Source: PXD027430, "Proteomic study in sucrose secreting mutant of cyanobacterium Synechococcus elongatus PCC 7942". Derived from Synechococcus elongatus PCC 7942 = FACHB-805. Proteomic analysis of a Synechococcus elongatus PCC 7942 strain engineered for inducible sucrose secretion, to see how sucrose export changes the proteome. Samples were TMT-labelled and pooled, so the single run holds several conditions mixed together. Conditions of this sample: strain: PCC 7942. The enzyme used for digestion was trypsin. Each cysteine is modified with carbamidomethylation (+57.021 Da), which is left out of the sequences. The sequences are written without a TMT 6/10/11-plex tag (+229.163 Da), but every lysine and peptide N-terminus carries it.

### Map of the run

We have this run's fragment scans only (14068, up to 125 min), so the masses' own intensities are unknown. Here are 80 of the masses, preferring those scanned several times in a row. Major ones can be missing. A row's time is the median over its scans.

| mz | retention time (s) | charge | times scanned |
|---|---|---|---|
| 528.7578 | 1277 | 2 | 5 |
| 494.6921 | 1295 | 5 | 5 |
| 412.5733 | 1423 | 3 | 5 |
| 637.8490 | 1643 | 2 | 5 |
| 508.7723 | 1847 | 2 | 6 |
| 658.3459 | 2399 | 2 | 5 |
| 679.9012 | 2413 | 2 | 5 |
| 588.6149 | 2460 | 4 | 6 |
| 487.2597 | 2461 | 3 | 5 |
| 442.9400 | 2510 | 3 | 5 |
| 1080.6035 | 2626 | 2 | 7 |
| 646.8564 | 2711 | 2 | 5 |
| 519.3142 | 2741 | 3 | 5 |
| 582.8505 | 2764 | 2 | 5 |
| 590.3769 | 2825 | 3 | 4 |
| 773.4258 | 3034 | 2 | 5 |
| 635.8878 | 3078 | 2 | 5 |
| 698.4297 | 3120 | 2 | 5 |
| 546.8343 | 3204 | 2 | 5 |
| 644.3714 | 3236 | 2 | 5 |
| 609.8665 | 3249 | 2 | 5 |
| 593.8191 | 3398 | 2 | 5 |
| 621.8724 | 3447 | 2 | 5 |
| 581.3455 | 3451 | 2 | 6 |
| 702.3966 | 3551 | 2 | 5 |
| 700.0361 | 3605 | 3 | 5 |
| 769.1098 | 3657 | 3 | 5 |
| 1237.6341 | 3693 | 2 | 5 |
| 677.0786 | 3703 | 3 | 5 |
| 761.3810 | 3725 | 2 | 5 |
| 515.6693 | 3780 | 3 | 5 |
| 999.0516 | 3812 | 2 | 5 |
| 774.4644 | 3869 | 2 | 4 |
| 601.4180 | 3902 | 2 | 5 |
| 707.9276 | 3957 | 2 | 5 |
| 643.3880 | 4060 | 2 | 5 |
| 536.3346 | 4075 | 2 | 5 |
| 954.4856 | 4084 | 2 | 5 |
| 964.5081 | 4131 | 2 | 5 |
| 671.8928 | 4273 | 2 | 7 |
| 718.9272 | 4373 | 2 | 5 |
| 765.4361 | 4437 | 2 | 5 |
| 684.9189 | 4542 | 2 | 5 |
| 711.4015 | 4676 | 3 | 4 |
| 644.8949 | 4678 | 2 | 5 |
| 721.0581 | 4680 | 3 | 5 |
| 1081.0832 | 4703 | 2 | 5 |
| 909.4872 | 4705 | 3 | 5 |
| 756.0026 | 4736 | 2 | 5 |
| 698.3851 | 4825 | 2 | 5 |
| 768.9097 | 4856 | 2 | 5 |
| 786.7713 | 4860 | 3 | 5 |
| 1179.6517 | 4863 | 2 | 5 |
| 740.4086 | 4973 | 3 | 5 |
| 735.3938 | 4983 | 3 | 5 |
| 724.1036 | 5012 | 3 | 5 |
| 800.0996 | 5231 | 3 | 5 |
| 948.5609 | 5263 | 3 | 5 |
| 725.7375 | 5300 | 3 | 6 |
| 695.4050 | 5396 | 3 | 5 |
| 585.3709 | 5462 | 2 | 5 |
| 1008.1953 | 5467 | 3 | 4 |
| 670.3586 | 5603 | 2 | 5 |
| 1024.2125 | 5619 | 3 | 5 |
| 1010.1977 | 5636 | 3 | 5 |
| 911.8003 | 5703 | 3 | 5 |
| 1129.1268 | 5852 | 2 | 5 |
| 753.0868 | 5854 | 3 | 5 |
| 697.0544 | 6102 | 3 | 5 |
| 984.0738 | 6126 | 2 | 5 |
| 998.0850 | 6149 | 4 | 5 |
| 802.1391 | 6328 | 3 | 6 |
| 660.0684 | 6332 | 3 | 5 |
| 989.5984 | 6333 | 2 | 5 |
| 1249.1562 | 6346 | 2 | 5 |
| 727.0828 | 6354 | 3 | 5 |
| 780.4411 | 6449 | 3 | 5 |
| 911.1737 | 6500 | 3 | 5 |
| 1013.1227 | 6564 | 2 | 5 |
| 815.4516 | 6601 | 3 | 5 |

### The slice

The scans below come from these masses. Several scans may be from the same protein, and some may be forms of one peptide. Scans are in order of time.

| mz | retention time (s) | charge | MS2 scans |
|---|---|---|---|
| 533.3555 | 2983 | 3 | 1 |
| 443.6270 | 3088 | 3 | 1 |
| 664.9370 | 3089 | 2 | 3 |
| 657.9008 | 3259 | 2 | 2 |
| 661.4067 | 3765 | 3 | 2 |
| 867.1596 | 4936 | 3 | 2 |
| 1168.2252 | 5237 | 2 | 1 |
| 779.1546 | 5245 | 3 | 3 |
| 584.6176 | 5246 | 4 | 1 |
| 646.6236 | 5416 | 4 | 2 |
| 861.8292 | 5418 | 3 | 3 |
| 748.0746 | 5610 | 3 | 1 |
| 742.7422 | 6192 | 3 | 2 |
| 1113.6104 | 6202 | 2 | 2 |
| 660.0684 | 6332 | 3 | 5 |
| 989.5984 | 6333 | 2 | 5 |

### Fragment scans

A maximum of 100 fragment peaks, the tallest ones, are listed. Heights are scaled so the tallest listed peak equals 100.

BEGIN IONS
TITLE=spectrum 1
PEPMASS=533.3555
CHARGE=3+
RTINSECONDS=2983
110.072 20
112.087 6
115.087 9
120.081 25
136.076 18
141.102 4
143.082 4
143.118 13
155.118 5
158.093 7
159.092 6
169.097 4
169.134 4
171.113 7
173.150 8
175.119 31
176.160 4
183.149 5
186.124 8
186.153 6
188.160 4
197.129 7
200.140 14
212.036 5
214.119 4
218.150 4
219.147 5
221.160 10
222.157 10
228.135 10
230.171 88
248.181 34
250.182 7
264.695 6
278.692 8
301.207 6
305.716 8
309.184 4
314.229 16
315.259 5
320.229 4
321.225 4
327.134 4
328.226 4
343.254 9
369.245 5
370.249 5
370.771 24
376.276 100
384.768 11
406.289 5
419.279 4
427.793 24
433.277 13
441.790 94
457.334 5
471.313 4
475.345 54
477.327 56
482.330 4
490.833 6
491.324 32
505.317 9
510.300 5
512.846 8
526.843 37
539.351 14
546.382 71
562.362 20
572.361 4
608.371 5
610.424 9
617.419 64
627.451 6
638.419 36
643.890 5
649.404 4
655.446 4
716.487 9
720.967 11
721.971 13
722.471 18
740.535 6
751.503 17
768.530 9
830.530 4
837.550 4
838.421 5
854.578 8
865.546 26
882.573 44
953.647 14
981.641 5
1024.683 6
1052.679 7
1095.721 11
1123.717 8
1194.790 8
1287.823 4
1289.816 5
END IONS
Sequence: LRGVLNVAAVK (firm, 99%)
Source protein: Chaperonin GroEL (groEL, P22879)
Peak labels: 112.09 immonium R-NH3 | 115.09 internal AA-CO | 143.08 internal AA | 143.12 internal VA-CO | 171.11 internal VA | 186.12 internal NV-CO | 200.14 internal LN-CO | 214.12 internal NV | 228.14 internal LN | 230.17 whole tag | 250.18 b2(2+) | 278.69 b3(2+) | 315.26 a1 | 328.23 b4(2+) | 343.25 b1 | 376.28 y1 | 384.77 b5(2+) | 433.28 b6-NH3(2+) | 441.79 b6(2+) | 457.33 y2-H2O | 475.35 y2 | 482.33 b2-NH3 | 491.32 b7(2+) | 526.84 b8(2+) | 539.35 b3-NH3 | 546.38 y3 | 562.36 b9(2+) | 617.42 y4 | 627.45 a4 | 638.42 b4-NH3 | 655.45 b4 | 716.49 y5 | 740.54 a5 | 751.50 b5-NH3 | 768.53 b5 | 830.53 y6 | 854.58 a6 | 865.55 b6-NH3 | 882.57 b6 | 953.65 a7 | 981.64 b7 | 1024.68 a8 | 1052.68 b8 | 1095.72 a9 | 1123.72 b9

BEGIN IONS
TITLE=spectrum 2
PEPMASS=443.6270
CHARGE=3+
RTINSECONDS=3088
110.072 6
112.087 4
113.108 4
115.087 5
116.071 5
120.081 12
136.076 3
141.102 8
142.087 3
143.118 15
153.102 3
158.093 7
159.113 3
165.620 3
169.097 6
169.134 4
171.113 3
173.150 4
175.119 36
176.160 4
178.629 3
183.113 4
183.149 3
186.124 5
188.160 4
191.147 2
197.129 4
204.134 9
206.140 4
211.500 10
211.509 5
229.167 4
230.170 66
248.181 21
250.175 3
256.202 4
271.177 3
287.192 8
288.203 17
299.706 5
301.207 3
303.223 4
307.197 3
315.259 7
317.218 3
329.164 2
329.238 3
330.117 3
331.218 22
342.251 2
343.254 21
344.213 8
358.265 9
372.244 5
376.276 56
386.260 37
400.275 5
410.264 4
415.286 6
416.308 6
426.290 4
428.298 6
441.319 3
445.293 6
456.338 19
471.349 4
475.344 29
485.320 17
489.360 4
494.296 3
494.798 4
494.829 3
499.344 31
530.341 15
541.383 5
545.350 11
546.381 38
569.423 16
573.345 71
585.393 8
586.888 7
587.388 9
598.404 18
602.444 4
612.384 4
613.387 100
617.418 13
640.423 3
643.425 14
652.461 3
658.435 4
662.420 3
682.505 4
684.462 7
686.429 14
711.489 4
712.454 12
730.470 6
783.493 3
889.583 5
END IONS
Against scan 1, the neutral mass is about 269.19 Da lighter. Shared peaks include that scan's y1, y2, y3 and y4. Shifted by that mass: that scan's b4 to 386.26 (b2 here), b5 to 499.34 (b3 here), b6 to 613.39 (b4 here), b7 to 712.45 (b5 here), b8 to 783.49 (b6 here).
Sequence: GVLNVAAVK (firm, 99%)
Source protein: Chaperonin GroEL (groEL, P22879)
Peak labels: 230.17 whole tag | 287.19 b1 | 358.27 a2 | 376.28 y1 | 386.26 b2 | 471.35 a3 | 475.34 y2 | 499.34 b3 | 546.38 y3 | 585.39 a4 | 613.39 b4 | 617.42 y4 | 684.46 a5 | 712.45 b5 | 783.49 b6

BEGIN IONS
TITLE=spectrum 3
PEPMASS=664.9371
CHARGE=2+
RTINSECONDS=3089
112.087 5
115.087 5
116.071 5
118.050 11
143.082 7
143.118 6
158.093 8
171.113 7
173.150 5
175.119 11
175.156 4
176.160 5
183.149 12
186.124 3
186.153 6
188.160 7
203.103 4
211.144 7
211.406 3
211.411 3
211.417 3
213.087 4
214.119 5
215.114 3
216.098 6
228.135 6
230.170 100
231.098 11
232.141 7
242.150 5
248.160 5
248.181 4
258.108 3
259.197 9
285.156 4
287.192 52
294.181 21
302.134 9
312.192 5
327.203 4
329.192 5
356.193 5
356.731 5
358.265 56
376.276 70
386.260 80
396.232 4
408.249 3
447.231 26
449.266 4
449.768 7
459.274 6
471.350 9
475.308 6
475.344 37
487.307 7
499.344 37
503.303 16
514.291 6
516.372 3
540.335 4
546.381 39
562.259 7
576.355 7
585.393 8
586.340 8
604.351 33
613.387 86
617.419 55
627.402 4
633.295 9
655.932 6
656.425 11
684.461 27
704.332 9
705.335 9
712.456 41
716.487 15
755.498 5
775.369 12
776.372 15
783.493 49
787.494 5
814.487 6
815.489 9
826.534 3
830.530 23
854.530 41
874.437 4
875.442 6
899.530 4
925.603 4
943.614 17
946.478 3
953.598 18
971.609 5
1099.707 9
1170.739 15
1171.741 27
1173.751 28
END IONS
The same neutral mass as scan 2, in a different charge state and at about the same time. Recurring here: that scan's b3, b4, b5, b6, y1, y2, y3 and y4.
Sequence: GVLNVAAVK (firm, 99%)
Source protein: Chaperonin GroEL (groEL, P22879)
Peak labels: 115.09 internal AA-CO | 143.08 internal AA | 143.12 internal VA-CO | 171.11 internal VA | 186.12 internal NV-CO | 214.12 internal NV | 228.14 internal LN | 230.17 whole tag | 242.15 internal VAA | 259.20 a1 | 285.16 internal NVA | 287.19 b1 | 327.20 internal VLN | 356.19 internal NVAA | 358.27 a2 | 376.28 y1 | 386.26 b2 | 471.35 a3 | 475.34 y2 | 499.34 b3 | 546.38 y3 | 585.39 a4 | 613.39 b4 | 617.42 y4 | 655.93 parent-H2O(2+) | 656.43 parent-NH3(2+) | 684.46 a5 | 712.46 b5 | 716.49 y5 | 755.50 a6 | 783.49 b6 | 826.53 a7 | 830.53 y6 | 854.53 b7 | 925.60 a8 | 943.61 y7 | 953.60 b8

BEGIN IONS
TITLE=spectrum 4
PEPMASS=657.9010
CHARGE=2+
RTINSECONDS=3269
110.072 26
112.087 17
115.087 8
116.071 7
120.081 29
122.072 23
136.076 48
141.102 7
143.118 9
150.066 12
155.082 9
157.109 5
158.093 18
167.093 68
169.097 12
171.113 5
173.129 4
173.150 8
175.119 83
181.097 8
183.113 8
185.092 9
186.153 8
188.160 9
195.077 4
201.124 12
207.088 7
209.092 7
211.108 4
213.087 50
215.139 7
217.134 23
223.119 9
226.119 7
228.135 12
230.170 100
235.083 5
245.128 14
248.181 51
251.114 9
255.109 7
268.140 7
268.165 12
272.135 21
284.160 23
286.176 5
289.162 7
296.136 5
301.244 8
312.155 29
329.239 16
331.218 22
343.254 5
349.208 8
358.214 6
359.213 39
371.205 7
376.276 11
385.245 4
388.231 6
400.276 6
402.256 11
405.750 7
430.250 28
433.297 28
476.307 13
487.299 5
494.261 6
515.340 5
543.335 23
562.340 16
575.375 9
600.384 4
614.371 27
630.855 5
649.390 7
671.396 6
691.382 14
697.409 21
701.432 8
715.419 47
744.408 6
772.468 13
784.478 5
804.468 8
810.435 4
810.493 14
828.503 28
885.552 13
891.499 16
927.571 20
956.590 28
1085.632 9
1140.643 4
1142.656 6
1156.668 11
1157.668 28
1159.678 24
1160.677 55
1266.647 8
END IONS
Sequence: EALATLVVNR (firm, 99%)
Source protein: Chaperonin GroEL (groEL, P22879)
Peak labels: 112.09 immonium R-NH3 | 157.11 y1-H2O | 158.09 y1-NH3 | 175.12 y1 | 230.17 whole tag | 268.17 internal LAT-H2O | 272.14 y2-NH3 | 286.18 internal LAT | 289.16 y2 | 331.22 a1 | 359.21 b1 | 371.21 y3-NH3 | 385.25 internal ATLV | 388.23 y3 | 402.26 a2 | 430.25 b2 | 487.30 y4 | 515.34 a3 | 543.34 b3 | 600.38 y5 | 614.37 b4 | 649.39 parent-NH3(2+) | 697.41 b5-H2O | 701.43 y6 | 715.42 b5 | 772.47 y7 | 810.49 b6-H2O | 828.50 b6 | 885.55 y8 | 927.57 b7 | 956.59 y9

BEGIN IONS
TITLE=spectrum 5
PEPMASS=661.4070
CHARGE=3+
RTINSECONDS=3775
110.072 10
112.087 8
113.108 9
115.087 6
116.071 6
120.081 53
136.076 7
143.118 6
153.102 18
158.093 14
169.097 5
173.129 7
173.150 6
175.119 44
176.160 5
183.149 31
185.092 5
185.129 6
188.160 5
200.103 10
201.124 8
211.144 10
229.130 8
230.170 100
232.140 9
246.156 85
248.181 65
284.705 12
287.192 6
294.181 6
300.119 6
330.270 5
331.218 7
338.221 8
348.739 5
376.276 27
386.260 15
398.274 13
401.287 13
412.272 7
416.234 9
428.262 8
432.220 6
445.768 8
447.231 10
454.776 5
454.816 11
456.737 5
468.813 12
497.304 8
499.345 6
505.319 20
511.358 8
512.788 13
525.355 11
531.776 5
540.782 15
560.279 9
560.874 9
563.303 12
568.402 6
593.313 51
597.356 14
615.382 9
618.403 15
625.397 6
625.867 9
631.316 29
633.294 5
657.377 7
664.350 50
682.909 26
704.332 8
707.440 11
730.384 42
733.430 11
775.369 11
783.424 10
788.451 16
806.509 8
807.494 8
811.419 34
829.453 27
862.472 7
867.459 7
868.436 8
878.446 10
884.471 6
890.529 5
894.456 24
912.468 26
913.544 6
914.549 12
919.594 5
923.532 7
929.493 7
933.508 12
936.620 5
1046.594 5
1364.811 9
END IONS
Sequence: AGRPLVIIAEDIEK (firm, 99%)
Source protein: Chaperonin GroEL (groEL, P22879)
Peak labels: 112.09 immonium R-NH3 | 230.17 whole tag | 376.28 y1 | 412.27 b6(2+) | 468.81 b7(2+) | 497.30 b3-NH3 | 505.32 y2 | 525.36 b8(2+) | 560.87 b9(2+) | 618.40 y3 | 625.40 b10(2+) | 682.91 b11(2+) | 707.44 b5-NH3 | 733.43 y4 | 806.51 b6-NH3 | 862.47 y5 | 919.59 b7-NH3 | 933.51 y6 | 936.62 b7 | 1046.59 y7 | 1364.81 b11

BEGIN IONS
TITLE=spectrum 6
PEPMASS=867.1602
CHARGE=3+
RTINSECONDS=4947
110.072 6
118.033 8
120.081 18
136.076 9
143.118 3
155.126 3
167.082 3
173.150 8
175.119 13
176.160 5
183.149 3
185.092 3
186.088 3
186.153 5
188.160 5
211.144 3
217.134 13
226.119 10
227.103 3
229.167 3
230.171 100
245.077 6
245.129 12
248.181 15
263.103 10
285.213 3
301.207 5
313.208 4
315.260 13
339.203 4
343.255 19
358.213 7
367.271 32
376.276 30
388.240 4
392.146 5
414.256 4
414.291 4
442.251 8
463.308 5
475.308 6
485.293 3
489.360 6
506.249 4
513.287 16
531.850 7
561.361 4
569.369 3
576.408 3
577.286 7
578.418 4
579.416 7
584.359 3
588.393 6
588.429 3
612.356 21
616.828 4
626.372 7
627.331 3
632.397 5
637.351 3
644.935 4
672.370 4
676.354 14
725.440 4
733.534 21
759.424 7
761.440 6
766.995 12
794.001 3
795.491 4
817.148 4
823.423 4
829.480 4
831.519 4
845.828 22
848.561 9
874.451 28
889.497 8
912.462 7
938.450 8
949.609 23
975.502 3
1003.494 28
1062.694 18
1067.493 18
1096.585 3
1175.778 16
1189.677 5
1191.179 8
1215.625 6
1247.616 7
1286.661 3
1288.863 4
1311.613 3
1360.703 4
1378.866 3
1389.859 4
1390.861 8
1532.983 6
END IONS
Sequence: M(ox)EAVFDEPFILITDKK (firm, 99%)
Source protein: Chaperonin GroEL (groEL, P22879)
Peak labels: 120.08 immonium F | 230.17 whole tag | 358.21 internal PFI | 367.27 y2(2+) | 376.28 y1 | 392.15 internal FDE | 442.25 b2-CH4SO | 475.31 y4(2+) | 506.25 b2 | 513.29 b3-CH4SO | 531.85 y5(2+) | 577.29 b3 | 588.39 y6(2+) | 612.36 b4-CH4SO | 644.94 y7(2+) | 676.35 b4 | 733.53 y2 | 759.42 b5-CH4SO | 767.00 y9(2+) | 823.42 b5 | 831.52 y10(2+) | 845.83 parent-CH4SO(3+) | 848.56 y3 | 874.45 b6-CH4SO | 938.45 b6 | 949.61 y4 | 1003.49 b7-CH4SO | 1062.69 y5 | 1067.49 b7 | 1175.78 y6 | 1247.62 b9-CH4SO | 1288.86 y7 | 1311.61 b9 | 1360.70 b10-CH4SO | 1532.98 y9

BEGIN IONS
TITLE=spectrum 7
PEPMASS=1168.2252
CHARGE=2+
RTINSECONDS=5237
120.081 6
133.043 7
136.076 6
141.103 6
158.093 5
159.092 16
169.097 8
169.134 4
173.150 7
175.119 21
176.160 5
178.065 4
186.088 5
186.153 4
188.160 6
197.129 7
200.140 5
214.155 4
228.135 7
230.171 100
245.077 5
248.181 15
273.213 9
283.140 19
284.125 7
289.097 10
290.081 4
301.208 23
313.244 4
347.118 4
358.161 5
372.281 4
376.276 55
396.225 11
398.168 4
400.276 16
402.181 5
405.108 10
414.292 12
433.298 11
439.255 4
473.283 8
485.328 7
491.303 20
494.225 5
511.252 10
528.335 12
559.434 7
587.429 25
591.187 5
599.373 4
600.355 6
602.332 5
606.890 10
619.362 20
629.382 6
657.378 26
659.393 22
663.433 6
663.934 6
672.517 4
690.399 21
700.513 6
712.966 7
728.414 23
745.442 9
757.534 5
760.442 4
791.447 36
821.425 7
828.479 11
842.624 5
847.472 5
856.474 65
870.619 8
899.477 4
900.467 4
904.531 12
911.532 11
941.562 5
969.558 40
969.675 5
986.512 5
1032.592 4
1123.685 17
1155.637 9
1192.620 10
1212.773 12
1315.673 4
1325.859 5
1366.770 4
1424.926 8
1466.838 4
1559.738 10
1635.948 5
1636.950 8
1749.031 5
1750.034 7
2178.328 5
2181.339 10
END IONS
Sequence: KIGLVQDLVPVLEQVAR (firm, 99%)
Source protein: Chaperonin GroEL (groEL, P22879)
Peak labels: 158.09 y1-NH3 | 175.12 y1 | 230.17 whole tag | 473.28 y4 | 559.43 a1 | 587.43 b1 | 602.33 y5 | 663.43 b8(2+) | 663.93 b8(2+) iso1 | 672.52 a2 | 700.51 b2 | 712.97 b9(2+) | 757.53 b3 | 842.62 a4 | 870.62 b4 | 911.53 y8 | 1123.69 y10 | 1212.77 b7 | 1325.86 b8 | 1366.77 y12 | 1424.93 b9 | 1635.95 y15 | 1636.95 y15 iso1 | 1749.03 y16 | 1750.03 y16 iso1

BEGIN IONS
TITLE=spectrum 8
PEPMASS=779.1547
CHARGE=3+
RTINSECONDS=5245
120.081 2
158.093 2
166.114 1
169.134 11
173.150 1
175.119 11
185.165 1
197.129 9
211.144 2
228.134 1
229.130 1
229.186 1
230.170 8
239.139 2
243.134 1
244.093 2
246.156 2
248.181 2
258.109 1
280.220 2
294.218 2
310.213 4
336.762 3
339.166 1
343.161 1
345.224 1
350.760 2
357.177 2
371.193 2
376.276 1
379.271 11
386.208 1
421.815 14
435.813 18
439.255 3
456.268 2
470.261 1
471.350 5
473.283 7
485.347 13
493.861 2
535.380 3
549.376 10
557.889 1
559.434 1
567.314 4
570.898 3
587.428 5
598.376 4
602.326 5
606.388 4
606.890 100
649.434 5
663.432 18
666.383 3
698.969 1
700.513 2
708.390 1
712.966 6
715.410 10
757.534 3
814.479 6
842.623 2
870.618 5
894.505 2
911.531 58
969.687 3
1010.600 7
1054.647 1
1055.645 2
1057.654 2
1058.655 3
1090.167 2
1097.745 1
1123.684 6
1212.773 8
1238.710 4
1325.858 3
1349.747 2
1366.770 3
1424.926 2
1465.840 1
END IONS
The same neutral mass as scan 7, in a different charge state and at about the same time. Recurring here: scan 7's b9, b9(2+), y1, y4, y5, y8, y10 and y12.
Sequence: KIGLVQDLVPVLEQVAR (firm, 99%)
Source protein: Chaperonin GroEL (groEL, P22879)
Peak labels: 158.09 y1-NH3 | 169.13 internal VP-CO | 175.12 y1 | 197.13 internal VP | 228.13 internal VQ | 229.13 y2-NH3 | 230.17 whole tag | 243.13 internal LE | 244.09 internal QD | 246.16 y2 | 258.11 internal EQ | 294.22 b1(2+) | 310.21 internal LVP | 343.16 internal VQD | 345.22 y3 | 350.76 b2(2+) | 357.18 internal QDL | 371.19 internal LEQ | 379.27 b3(2+) | 435.81 b4(2+) | 439.26 internal PVLE | 456.27 y8(2+) | 470.26 internal VLEQ | 473.28 y4 | 485.35 b5(2+) | 549.38 b6(2+) | 559.43 a1 | 567.31 internal PVLEQ | 587.43 b1 | 598.38 b7-NH3(2+) | 602.33 y5 | 606.89 b7(2+) | 663.43 b8(2+) | 666.38 internal PVLEQV | 700.51 b2 | 712.97 b9(2+) | 715.41 y6 | 757.53 b3 | 814.48 y7 | 842.62 a4 | 870.62 b4 | 894.51 y8-NH3 | 911.53 y8 | 969.69 b5 | 1010.60 y9 | 1097.75 b6 | 1123.68 y10 | 1212.77 b7 | 1238.71 y11 | 1325.86 b8 | 1349.75 y12-NH3 | 1366.77 y12 | 1424.93 b9 | 1465.84 y13

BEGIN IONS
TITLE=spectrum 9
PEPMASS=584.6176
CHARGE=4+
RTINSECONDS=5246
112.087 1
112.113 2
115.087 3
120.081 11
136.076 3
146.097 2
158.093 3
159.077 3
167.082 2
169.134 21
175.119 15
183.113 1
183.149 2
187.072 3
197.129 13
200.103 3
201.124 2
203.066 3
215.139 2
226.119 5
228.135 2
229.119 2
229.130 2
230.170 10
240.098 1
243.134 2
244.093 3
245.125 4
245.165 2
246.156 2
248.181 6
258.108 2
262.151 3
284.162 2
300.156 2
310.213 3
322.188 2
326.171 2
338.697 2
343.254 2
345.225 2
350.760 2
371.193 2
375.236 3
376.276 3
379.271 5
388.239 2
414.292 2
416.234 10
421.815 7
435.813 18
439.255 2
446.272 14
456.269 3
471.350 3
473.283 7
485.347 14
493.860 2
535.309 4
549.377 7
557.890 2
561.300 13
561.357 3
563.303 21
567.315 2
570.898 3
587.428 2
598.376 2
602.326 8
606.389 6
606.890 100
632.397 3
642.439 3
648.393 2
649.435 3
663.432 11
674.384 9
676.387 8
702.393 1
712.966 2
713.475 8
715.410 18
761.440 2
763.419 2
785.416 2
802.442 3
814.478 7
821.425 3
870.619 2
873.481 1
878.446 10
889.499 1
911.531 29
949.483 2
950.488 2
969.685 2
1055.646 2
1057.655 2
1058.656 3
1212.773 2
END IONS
The same neutral mass as scan 8, in a different charge state and at about the same time. The peaks in common include that scan's y2, y3, y4, y5, y6, y7, y8 and y8(2+).
Sequence: KIGLVQDLVPVLEQVAR (firm, 99%)
Source protein: Chaperonin GroEL (groEL, P22879)
Peak labels: 112.09 immonium R-NH3 | 158.09 y1-NH3 | 169.13 internal VP-CO | 175.12 y1 | 197.13 internal VP | 201.12 internal DL-CO | 215.14 internal LE-CO | 228.14 internal VQ | 229.12 internal DL | 229.13 y2-NH3 | 230.17 whole tag | 240.10 internal EQ-H2O | 243.13 internal LE | 244.09 internal QD | 246.16 y2 | 258.11 internal EQ | 310.21 internal LVP | 345.23 y3 | 350.76 b2(2+) | 371.19 internal LEQ | 379.27 b3(2+) | 435.81 b4(2+) | 439.26 internal PVLE | 456.27 y8(2+) | 473.28 y4 | 485.35 b5(2+) | 549.38 b6(2+) | 567.32 internal PVLEQ | 587.43 b1 | 598.38 b7-NH3(2+) | 602.33 y5 | 606.89 b7(2+) | 663.43 b8(2+) | 712.97 b9(2+) | 715.41 y6 | 814.48 y7 | 870.62 b4 | 911.53 y8 | 969.69 b5 | 1212.77 b7
Apparently also in the isolation window: GEFLSDAQLDALSR (3+, m/z 584.31): 262.15 y2 | 375.24 y3 | 416.23 b2 | 446.27 y4 | 561.30 y5 | 563.30 b3 | 674.38 y6 | 676.39 b4 | 763.42 b5 | 802.44 y7 | 873.48 y8 | 878.45 b6 | 949.48 b7

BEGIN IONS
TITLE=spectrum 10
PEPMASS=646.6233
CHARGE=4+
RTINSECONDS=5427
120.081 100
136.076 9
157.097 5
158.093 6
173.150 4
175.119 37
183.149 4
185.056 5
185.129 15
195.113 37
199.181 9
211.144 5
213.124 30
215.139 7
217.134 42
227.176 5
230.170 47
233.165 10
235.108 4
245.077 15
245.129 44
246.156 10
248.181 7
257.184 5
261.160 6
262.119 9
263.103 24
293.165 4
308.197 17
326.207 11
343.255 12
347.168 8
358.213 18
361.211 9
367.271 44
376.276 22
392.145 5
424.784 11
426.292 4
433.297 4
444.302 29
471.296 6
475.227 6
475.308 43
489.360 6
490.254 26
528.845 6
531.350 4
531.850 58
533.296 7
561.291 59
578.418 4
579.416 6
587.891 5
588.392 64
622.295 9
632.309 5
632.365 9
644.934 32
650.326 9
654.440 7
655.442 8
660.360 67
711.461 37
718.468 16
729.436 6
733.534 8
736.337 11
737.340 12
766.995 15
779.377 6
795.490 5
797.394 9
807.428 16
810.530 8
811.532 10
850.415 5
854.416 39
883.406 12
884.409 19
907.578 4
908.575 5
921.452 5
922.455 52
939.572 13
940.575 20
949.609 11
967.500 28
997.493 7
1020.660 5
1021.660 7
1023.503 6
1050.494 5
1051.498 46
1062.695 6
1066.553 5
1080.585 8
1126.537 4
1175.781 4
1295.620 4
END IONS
Against scan 6, this peptide measures about 15.99 Da lighter. Shared peaks include that scan's y4, y4(2+), y5, y5(2+), y6, y6(2+), y7(2+) and y9(2+). Shifted by that mass: that scan's b2 to 490.25, b3 to 561.29, b4 to 660.36, b5 to 807.43, b6 to 922.46.
Sequence: MEAVFDEPFILITDKK (firm, 99%)
Source protein: Chaperonin GroEL (groEL, P22879)
Peak labels: 120.08 immonium F | 199.18 internal IL-CO | 215.14 internal IT | 217.13 internal PF-CO | 227.18 internal IL | 230.17 whole tag | 233.17 internal FI-CO | 235.11 internal FD-CO | 245.08 internal DE | 245.13 internal PF | 261.16 internal FI | 263.10 internal FD | 358.21 internal PFI | 361.21 b1 | 367.27 y2(2+) | 376.28 y1 | 392.15 internal FDE | 424.78 y3(2+) | 471.30 internal PFIL | 475.31 y4(2+) | 490.25 b2 | 531.85 y5(2+) | 533.30 a3 | 561.29 b3 | 588.39 y6(2+) | 632.37 a4 | 644.93 y7(2+) | 660.36 b4 | 718.47 y8(2+) | 733.53 y2 | 767.00 y9(2+) | 807.43 b5 | 922.46 b6 | 949.61 y4 | 1023.50 a7 | 1051.50 b7 | 1062.70 y5 | 1175.78 y6 | 1295.62 b9
Apparently also in the isolation window: LTPLGVEIFNFQGDR (3+, m/z 645.69): 175.12 y1 | 347.17 y3 | 444.30 b2 | 475.23 y4 | 622.30 y5 | 654.44 b4 | 711.46 b5 | 736.34 y6 | 810.53 b6 | 883.41 y7 | 939.57 b7

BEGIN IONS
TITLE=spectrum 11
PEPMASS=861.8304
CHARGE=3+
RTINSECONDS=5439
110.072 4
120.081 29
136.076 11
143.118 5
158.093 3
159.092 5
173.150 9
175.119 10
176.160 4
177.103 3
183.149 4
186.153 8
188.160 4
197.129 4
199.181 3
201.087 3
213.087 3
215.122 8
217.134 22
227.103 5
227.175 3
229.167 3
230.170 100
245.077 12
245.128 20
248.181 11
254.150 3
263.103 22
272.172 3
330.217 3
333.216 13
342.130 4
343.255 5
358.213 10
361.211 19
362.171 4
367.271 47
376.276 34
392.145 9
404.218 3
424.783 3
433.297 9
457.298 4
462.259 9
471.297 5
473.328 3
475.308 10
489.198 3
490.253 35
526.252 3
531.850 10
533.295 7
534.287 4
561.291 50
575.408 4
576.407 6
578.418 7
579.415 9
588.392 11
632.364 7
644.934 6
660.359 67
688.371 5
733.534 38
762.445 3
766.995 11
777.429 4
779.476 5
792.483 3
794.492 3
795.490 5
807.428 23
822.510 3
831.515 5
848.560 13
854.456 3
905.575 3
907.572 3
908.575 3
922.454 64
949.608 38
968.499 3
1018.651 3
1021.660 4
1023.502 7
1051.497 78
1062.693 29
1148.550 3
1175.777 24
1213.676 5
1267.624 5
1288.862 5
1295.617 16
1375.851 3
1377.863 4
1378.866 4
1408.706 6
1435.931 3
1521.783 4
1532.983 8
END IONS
The same neutral mass as scan 10, at another charge and at about the same time. Shared peaks include that scan's y4, y4(2+), y5, y5(2+), y6, y6(2+), y7(2+) and y9(2+).
Sequence: MEAVFDEPFILITDKK (firm, 99%)
Source protein: Chaperonin GroEL (groEL, P22879)
Peak labels: 120.08 immonium F | 199.18 internal IL-CO | 201.09 internal EA | 217.13 internal PF-CO | 227.10 internal EP | 227.18 internal IL | 230.17 whole tag | 245.08 internal DE | 245.13 internal PF | 263.10 internal FD | 333.22 a1 | 342.13 internal DEP | 358.21 internal PFI | 361.21 b1 | 362.17 internal VFD | 367.27 y2(2+) | 376.28 y1 | 392.15 internal FDE | 424.78 y3(2+) | 462.26 a2 | 471.30 internal PFIL | 475.31 y4(2+) | 489.20 internal FDEP | 490.25 b2 | 531.85 y5(2+) | 533.30 a3 | 561.29 b3 | 588.39 y6(2+) | 632.36 a4 | 644.93 y7(2+) | 660.36 b4 | 733.53 y2 | 767.00 y9(2+) | 807.43 b5 | 822.51 y10-H2O(2+) | 831.52 y10(2+) | 848.56 y3 | 922.45 b6 | 949.61 y4 | 1023.50 a7 | 1051.50 b7 | 1062.69 y5 | 1148.55 b8 | 1175.78 y6 | 1267.62 a9 | 1288.86 y7 | 1295.62 b9 | 1408.71 b10 | 1435.93 y8 | 1521.78 b11 | 1532.98 y9

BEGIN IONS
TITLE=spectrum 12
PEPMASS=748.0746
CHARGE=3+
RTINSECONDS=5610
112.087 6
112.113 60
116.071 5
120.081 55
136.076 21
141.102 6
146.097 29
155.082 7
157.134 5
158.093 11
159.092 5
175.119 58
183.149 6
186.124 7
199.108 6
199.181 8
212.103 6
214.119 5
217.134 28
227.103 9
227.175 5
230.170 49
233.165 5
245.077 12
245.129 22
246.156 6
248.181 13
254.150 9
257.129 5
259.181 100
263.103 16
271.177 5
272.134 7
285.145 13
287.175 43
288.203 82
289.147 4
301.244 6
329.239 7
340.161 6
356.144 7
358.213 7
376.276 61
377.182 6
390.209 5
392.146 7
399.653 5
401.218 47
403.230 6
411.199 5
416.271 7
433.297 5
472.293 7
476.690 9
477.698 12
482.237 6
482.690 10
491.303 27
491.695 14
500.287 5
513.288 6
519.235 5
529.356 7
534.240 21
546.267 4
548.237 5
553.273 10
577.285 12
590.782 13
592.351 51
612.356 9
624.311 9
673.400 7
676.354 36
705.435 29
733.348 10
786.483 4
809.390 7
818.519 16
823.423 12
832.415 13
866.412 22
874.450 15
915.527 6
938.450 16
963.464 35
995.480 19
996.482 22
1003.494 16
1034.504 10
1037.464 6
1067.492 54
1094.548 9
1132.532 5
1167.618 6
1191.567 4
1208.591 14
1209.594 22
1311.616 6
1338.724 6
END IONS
Against scan 6, this peptide measures about 357.26 Da lighter. Shared peaks include that scan's b3, b4, b5, b6, b7, b9 and y1. Shifted by that mass: that scan's y3 to 491.30 (y2 here), y4 to 592.35 (y3 here), y5 to 705.44 (y4 here), y6 to 818.52 (y5 here).
Sequence: M(ox)EAVFDEPFILITDK (firm, 99%)
Source protein: Chaperonin GroEL (groEL, P22879)
Peak labels: 120.08 immonium F | 230.17 whole tag | 246.16 y2(2+) | 358.21 internal PFI | 376.28 y1 | 392.15 internal FDE | 491.30 y2 | 513.29 b3-CH4SO | 577.29 b3 | 592.35 y3 | 612.36 b4-CH4SO | 676.35 b4 | 705.44 y4 | 818.52 y5 | 823.42 b5 | 874.45 b6-CH4SO | 938.45 b6 | 1003.49 b7-CH4SO | 1067.49 b7 | 1311.62 b9

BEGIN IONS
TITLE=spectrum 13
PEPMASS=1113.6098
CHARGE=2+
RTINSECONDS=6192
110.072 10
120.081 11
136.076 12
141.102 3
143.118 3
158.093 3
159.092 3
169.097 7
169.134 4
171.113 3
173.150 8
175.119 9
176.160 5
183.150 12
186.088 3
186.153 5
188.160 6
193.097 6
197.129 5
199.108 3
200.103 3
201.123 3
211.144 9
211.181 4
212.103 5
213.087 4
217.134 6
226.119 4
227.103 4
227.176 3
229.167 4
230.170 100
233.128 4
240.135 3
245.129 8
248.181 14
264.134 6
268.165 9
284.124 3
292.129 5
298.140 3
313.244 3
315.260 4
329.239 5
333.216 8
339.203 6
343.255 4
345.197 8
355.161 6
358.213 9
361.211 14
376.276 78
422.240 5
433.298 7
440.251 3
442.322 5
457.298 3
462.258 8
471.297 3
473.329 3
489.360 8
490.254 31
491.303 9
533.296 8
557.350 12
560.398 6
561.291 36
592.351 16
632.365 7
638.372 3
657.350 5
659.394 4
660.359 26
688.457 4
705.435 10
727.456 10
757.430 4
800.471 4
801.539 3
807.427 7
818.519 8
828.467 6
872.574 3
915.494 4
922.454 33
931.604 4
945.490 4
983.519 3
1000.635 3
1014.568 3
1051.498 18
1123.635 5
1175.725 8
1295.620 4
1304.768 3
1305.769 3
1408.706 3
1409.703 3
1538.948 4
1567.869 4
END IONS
Relative to scan 12, this peptide measures about 16.00 Da lighter. The peaks in common include scan 12's y1, y2, y3, y4 and y5. Moved by the same mass: that scan's b3 to 561.29, b4 to 660.36, b5 to 807.43, b6 to 922.45, b7 to 1051.50.
Sequence: MEAVFDEPFILITDK (firm, 99%)
Source protein: Chaperonin GroEL (groEL, P22879)
Peak labels: 120.08 immonium F | 143.12 internal AV-CO | 171.11 internal AV | 199.11 internal EP-CO | 217.13 internal PF-CO | 227.10 internal EP | 227.18 internal IL | 230.17 whole tag | 245.13 internal PF | 333.22 a1 | 358.21 internal PFI | 361.21 b1 | 376.28 y1 | 462.26 a2 | 471.30 internal PFIL | 490.25 b2 | 491.30 y2 | 533.30 a3 | 561.29 b3 | 592.35 y3 | 632.37 a4 | 660.36 b4 | 705.44 y4 | 807.43 b5 | 818.52 y5 | 922.45 b6 | 931.60 y6 | 1051.50 b7 | 1175.73 y8 | 1295.62 b9 | 1304.77 y9 | 1305.77 y9 iso1 | 1408.71 b10 | 1409.70 b10 iso1

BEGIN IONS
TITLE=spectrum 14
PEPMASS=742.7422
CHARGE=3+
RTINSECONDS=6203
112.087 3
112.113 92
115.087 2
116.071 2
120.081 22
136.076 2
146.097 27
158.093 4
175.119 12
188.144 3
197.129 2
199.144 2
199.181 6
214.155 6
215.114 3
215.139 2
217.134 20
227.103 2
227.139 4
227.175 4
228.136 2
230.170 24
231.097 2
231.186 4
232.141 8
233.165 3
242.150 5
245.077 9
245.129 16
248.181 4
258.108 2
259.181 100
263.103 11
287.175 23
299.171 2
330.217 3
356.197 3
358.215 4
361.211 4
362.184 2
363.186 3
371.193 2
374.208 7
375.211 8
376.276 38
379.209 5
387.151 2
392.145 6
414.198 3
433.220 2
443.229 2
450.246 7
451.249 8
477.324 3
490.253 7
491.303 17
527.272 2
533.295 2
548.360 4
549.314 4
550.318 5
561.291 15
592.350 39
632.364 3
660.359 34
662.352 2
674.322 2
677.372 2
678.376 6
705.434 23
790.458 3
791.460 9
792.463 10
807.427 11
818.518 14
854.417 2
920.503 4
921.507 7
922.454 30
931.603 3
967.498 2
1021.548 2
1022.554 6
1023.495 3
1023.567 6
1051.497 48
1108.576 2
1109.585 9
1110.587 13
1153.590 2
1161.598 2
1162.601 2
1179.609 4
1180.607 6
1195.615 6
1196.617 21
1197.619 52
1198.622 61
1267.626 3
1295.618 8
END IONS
The same neutral mass as scan 13, at another charge and at about the same time. Shared peaks include scan 13's b7, b9, y1, y2, y3, y4, y5 and y6.
Sequence: MEAVFDEPFILITDK (firm, 99%)
Source protein: Chaperonin GroEL (groEL, P22879)
Peak labels: 120.08 immonium F | 230.17 whole tag | 358.22 internal PFI | 361.21 b1 | 376.28 y1 | 392.15 internal FDE | 490.25 b2 | 491.30 y2 | 533.30 a3 | 561.29 b3 | 592.35 y3 | 632.36 a4 | 660.36 b4 | 705.43 y4 | 807.43 b5 | 818.52 y5 | 922.45 b6 | 931.60 y6 | 1051.50 b7 | 1267.63 a9 | 1295.62 b9

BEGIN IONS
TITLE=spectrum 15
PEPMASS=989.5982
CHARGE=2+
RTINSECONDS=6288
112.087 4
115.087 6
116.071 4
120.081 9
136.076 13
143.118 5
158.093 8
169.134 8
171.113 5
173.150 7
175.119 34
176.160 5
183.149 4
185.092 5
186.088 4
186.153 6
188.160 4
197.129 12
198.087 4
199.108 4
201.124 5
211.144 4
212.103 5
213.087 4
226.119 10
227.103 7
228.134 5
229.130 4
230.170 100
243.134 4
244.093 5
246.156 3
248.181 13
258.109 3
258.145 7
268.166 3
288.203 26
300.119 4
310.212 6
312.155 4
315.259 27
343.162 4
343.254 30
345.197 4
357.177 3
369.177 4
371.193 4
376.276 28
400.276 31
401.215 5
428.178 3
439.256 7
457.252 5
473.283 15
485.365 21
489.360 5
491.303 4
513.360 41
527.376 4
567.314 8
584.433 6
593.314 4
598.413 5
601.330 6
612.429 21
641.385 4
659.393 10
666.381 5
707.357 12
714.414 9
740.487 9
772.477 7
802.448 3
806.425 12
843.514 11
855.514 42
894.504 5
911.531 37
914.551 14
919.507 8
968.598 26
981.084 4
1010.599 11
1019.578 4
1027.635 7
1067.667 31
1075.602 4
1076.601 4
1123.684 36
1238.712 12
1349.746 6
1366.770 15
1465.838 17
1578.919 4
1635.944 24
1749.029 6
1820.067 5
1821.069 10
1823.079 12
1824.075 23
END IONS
Compared with scan 7, the neutral mass is about 357.25 Da lighter. Shared peaks include that scan's y1, y4, y8, y10, y12 and y15. Shifted by that mass: that scan's b2 to 343.25 (b1 here), b3 to 400.28 (b2 here), b4 to 513.36 (b3 here), b7 to 855.51 (b6 here), b8 to 968.60 (b7 here).
Sequence: IGLVQDLVPVLEQVAR (firm, 99%)
Source protein: Chaperonin GroEL (groEL, P22879)
Peak labels: 112.09 immonium R-NH3 | 143.12 internal GL-CO | 158.09 y1-NH3 | 169.13 internal VP-CO | 171.11 internal GL | 175.12 y1 | 197.13 internal VP | 228.13 internal VQ | 229.13 y2-NH3 | 230.17 whole tag | 243.13 internal LE | 244.09 internal QD | 246.16 y2 | 258.11 internal EQ | 310.21 internal LVP | 315.26 a1 | 343.16 internal VQD | 343.25 b1 | 357.18 internal QDL | 371.19 internal LEQ | 400.28 b2 | 439.26 internal PVLE | 473.28 y4 | 485.37 a3 | 513.36 b3 | 567.31 internal PVLEQ | 584.43 a4 | 612.43 b4 | 666.38 internal PVLEQV | 740.49 b5 | 855.51 b6 | 894.50 y8-NH3 | 911.53 y8 | 968.60 b7 | 981.08 parent-NH3(2+) | 1010.60 y9 | 1067.67 b8 | 1123.68 y10 | 1238.71 y11 | 1349.75 y12-NH3 | 1366.77 y12 | 1465.84 y13 | 1578.92 y14 | 1635.94 y15
Apparently also in the isolation window: SFENVLVGISSPPGPQALIDIPTDIR (3+, m/z 988.88): 288.20 y2 | 593.31 b3 | 601.33 y5 | 707.36 b4 | 714.41 y6 | 806.43 b5 | 919.51 b6 | 1075.60 b8

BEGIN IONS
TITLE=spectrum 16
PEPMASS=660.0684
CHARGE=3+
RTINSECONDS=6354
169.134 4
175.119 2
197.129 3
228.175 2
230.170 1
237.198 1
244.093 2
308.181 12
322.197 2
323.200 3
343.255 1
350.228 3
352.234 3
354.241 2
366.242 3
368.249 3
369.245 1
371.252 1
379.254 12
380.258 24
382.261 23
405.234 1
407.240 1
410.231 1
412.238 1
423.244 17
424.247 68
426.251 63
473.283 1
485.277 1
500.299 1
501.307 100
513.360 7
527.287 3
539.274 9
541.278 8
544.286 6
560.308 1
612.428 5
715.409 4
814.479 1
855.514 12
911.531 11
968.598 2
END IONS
The same neutral mass as scan 15, at another charge. Recurring here: that scan's b1, b3, b4, b6, b7, y1, y4 and y8.
Sequence: IGLVQDLVPVLEQVAR (firm, 99%)
Source protein: Chaperonin GroEL (groEL, P22879)
Peak labels: 175.12 y1 | 230.17 whole tag | 343.26 b1 | 473.28 y4 | 513.36 b3 | 612.43 b4 | 715.41 y6 | 814.48 y7 | 855.51 b6 | 911.53 y8 | 968.60 b7

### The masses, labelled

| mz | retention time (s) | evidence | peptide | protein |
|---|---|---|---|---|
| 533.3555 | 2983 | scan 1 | LRGVLNVAAVK | groEL |
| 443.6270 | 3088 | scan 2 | GVLNVAAVK | groEL |
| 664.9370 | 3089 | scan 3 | GVLNVAAVK | groEL |
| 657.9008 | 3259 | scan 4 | EALATLVVNR | groEL |
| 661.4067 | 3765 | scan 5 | AGRPLVIIAEDIEK | groEL |
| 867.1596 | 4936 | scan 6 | M(ox)EAVFDEPFILITDKK | groEL |
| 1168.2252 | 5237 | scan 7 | KIGLVQDLVPVLEQVAR | groEL |
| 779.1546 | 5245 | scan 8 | KIGLVQDLVPVLEQVAR | groEL |
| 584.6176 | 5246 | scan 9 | KIGLVQDLVPVLEQVAR | groEL |
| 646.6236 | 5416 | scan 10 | MEAVFDEPFILITDKK | groEL |
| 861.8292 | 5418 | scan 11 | MEAVFDEPFILITDKK | groEL |
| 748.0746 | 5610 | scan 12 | M(ox)EAVFDEPFILITDK | groEL |
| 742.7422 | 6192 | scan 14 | MEAVFDEPFILITDK | groEL |
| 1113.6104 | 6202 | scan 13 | MEAVFDEPFILITDK | groEL |
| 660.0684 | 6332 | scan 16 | IGLVQDLVPVLEQVAR | groEL |
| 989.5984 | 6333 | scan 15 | IGLVQDLVPVLEQVAR | groEL |

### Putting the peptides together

- Scans 1, 2, 3, 4, 5, 6, 7, 8, 9, 10, 11, 12, 13, 14, 15 and 16: 8 peptides of Chaperonin GroEL (groEL, P22879). These scans cover residues 210-276 of its 544 residues.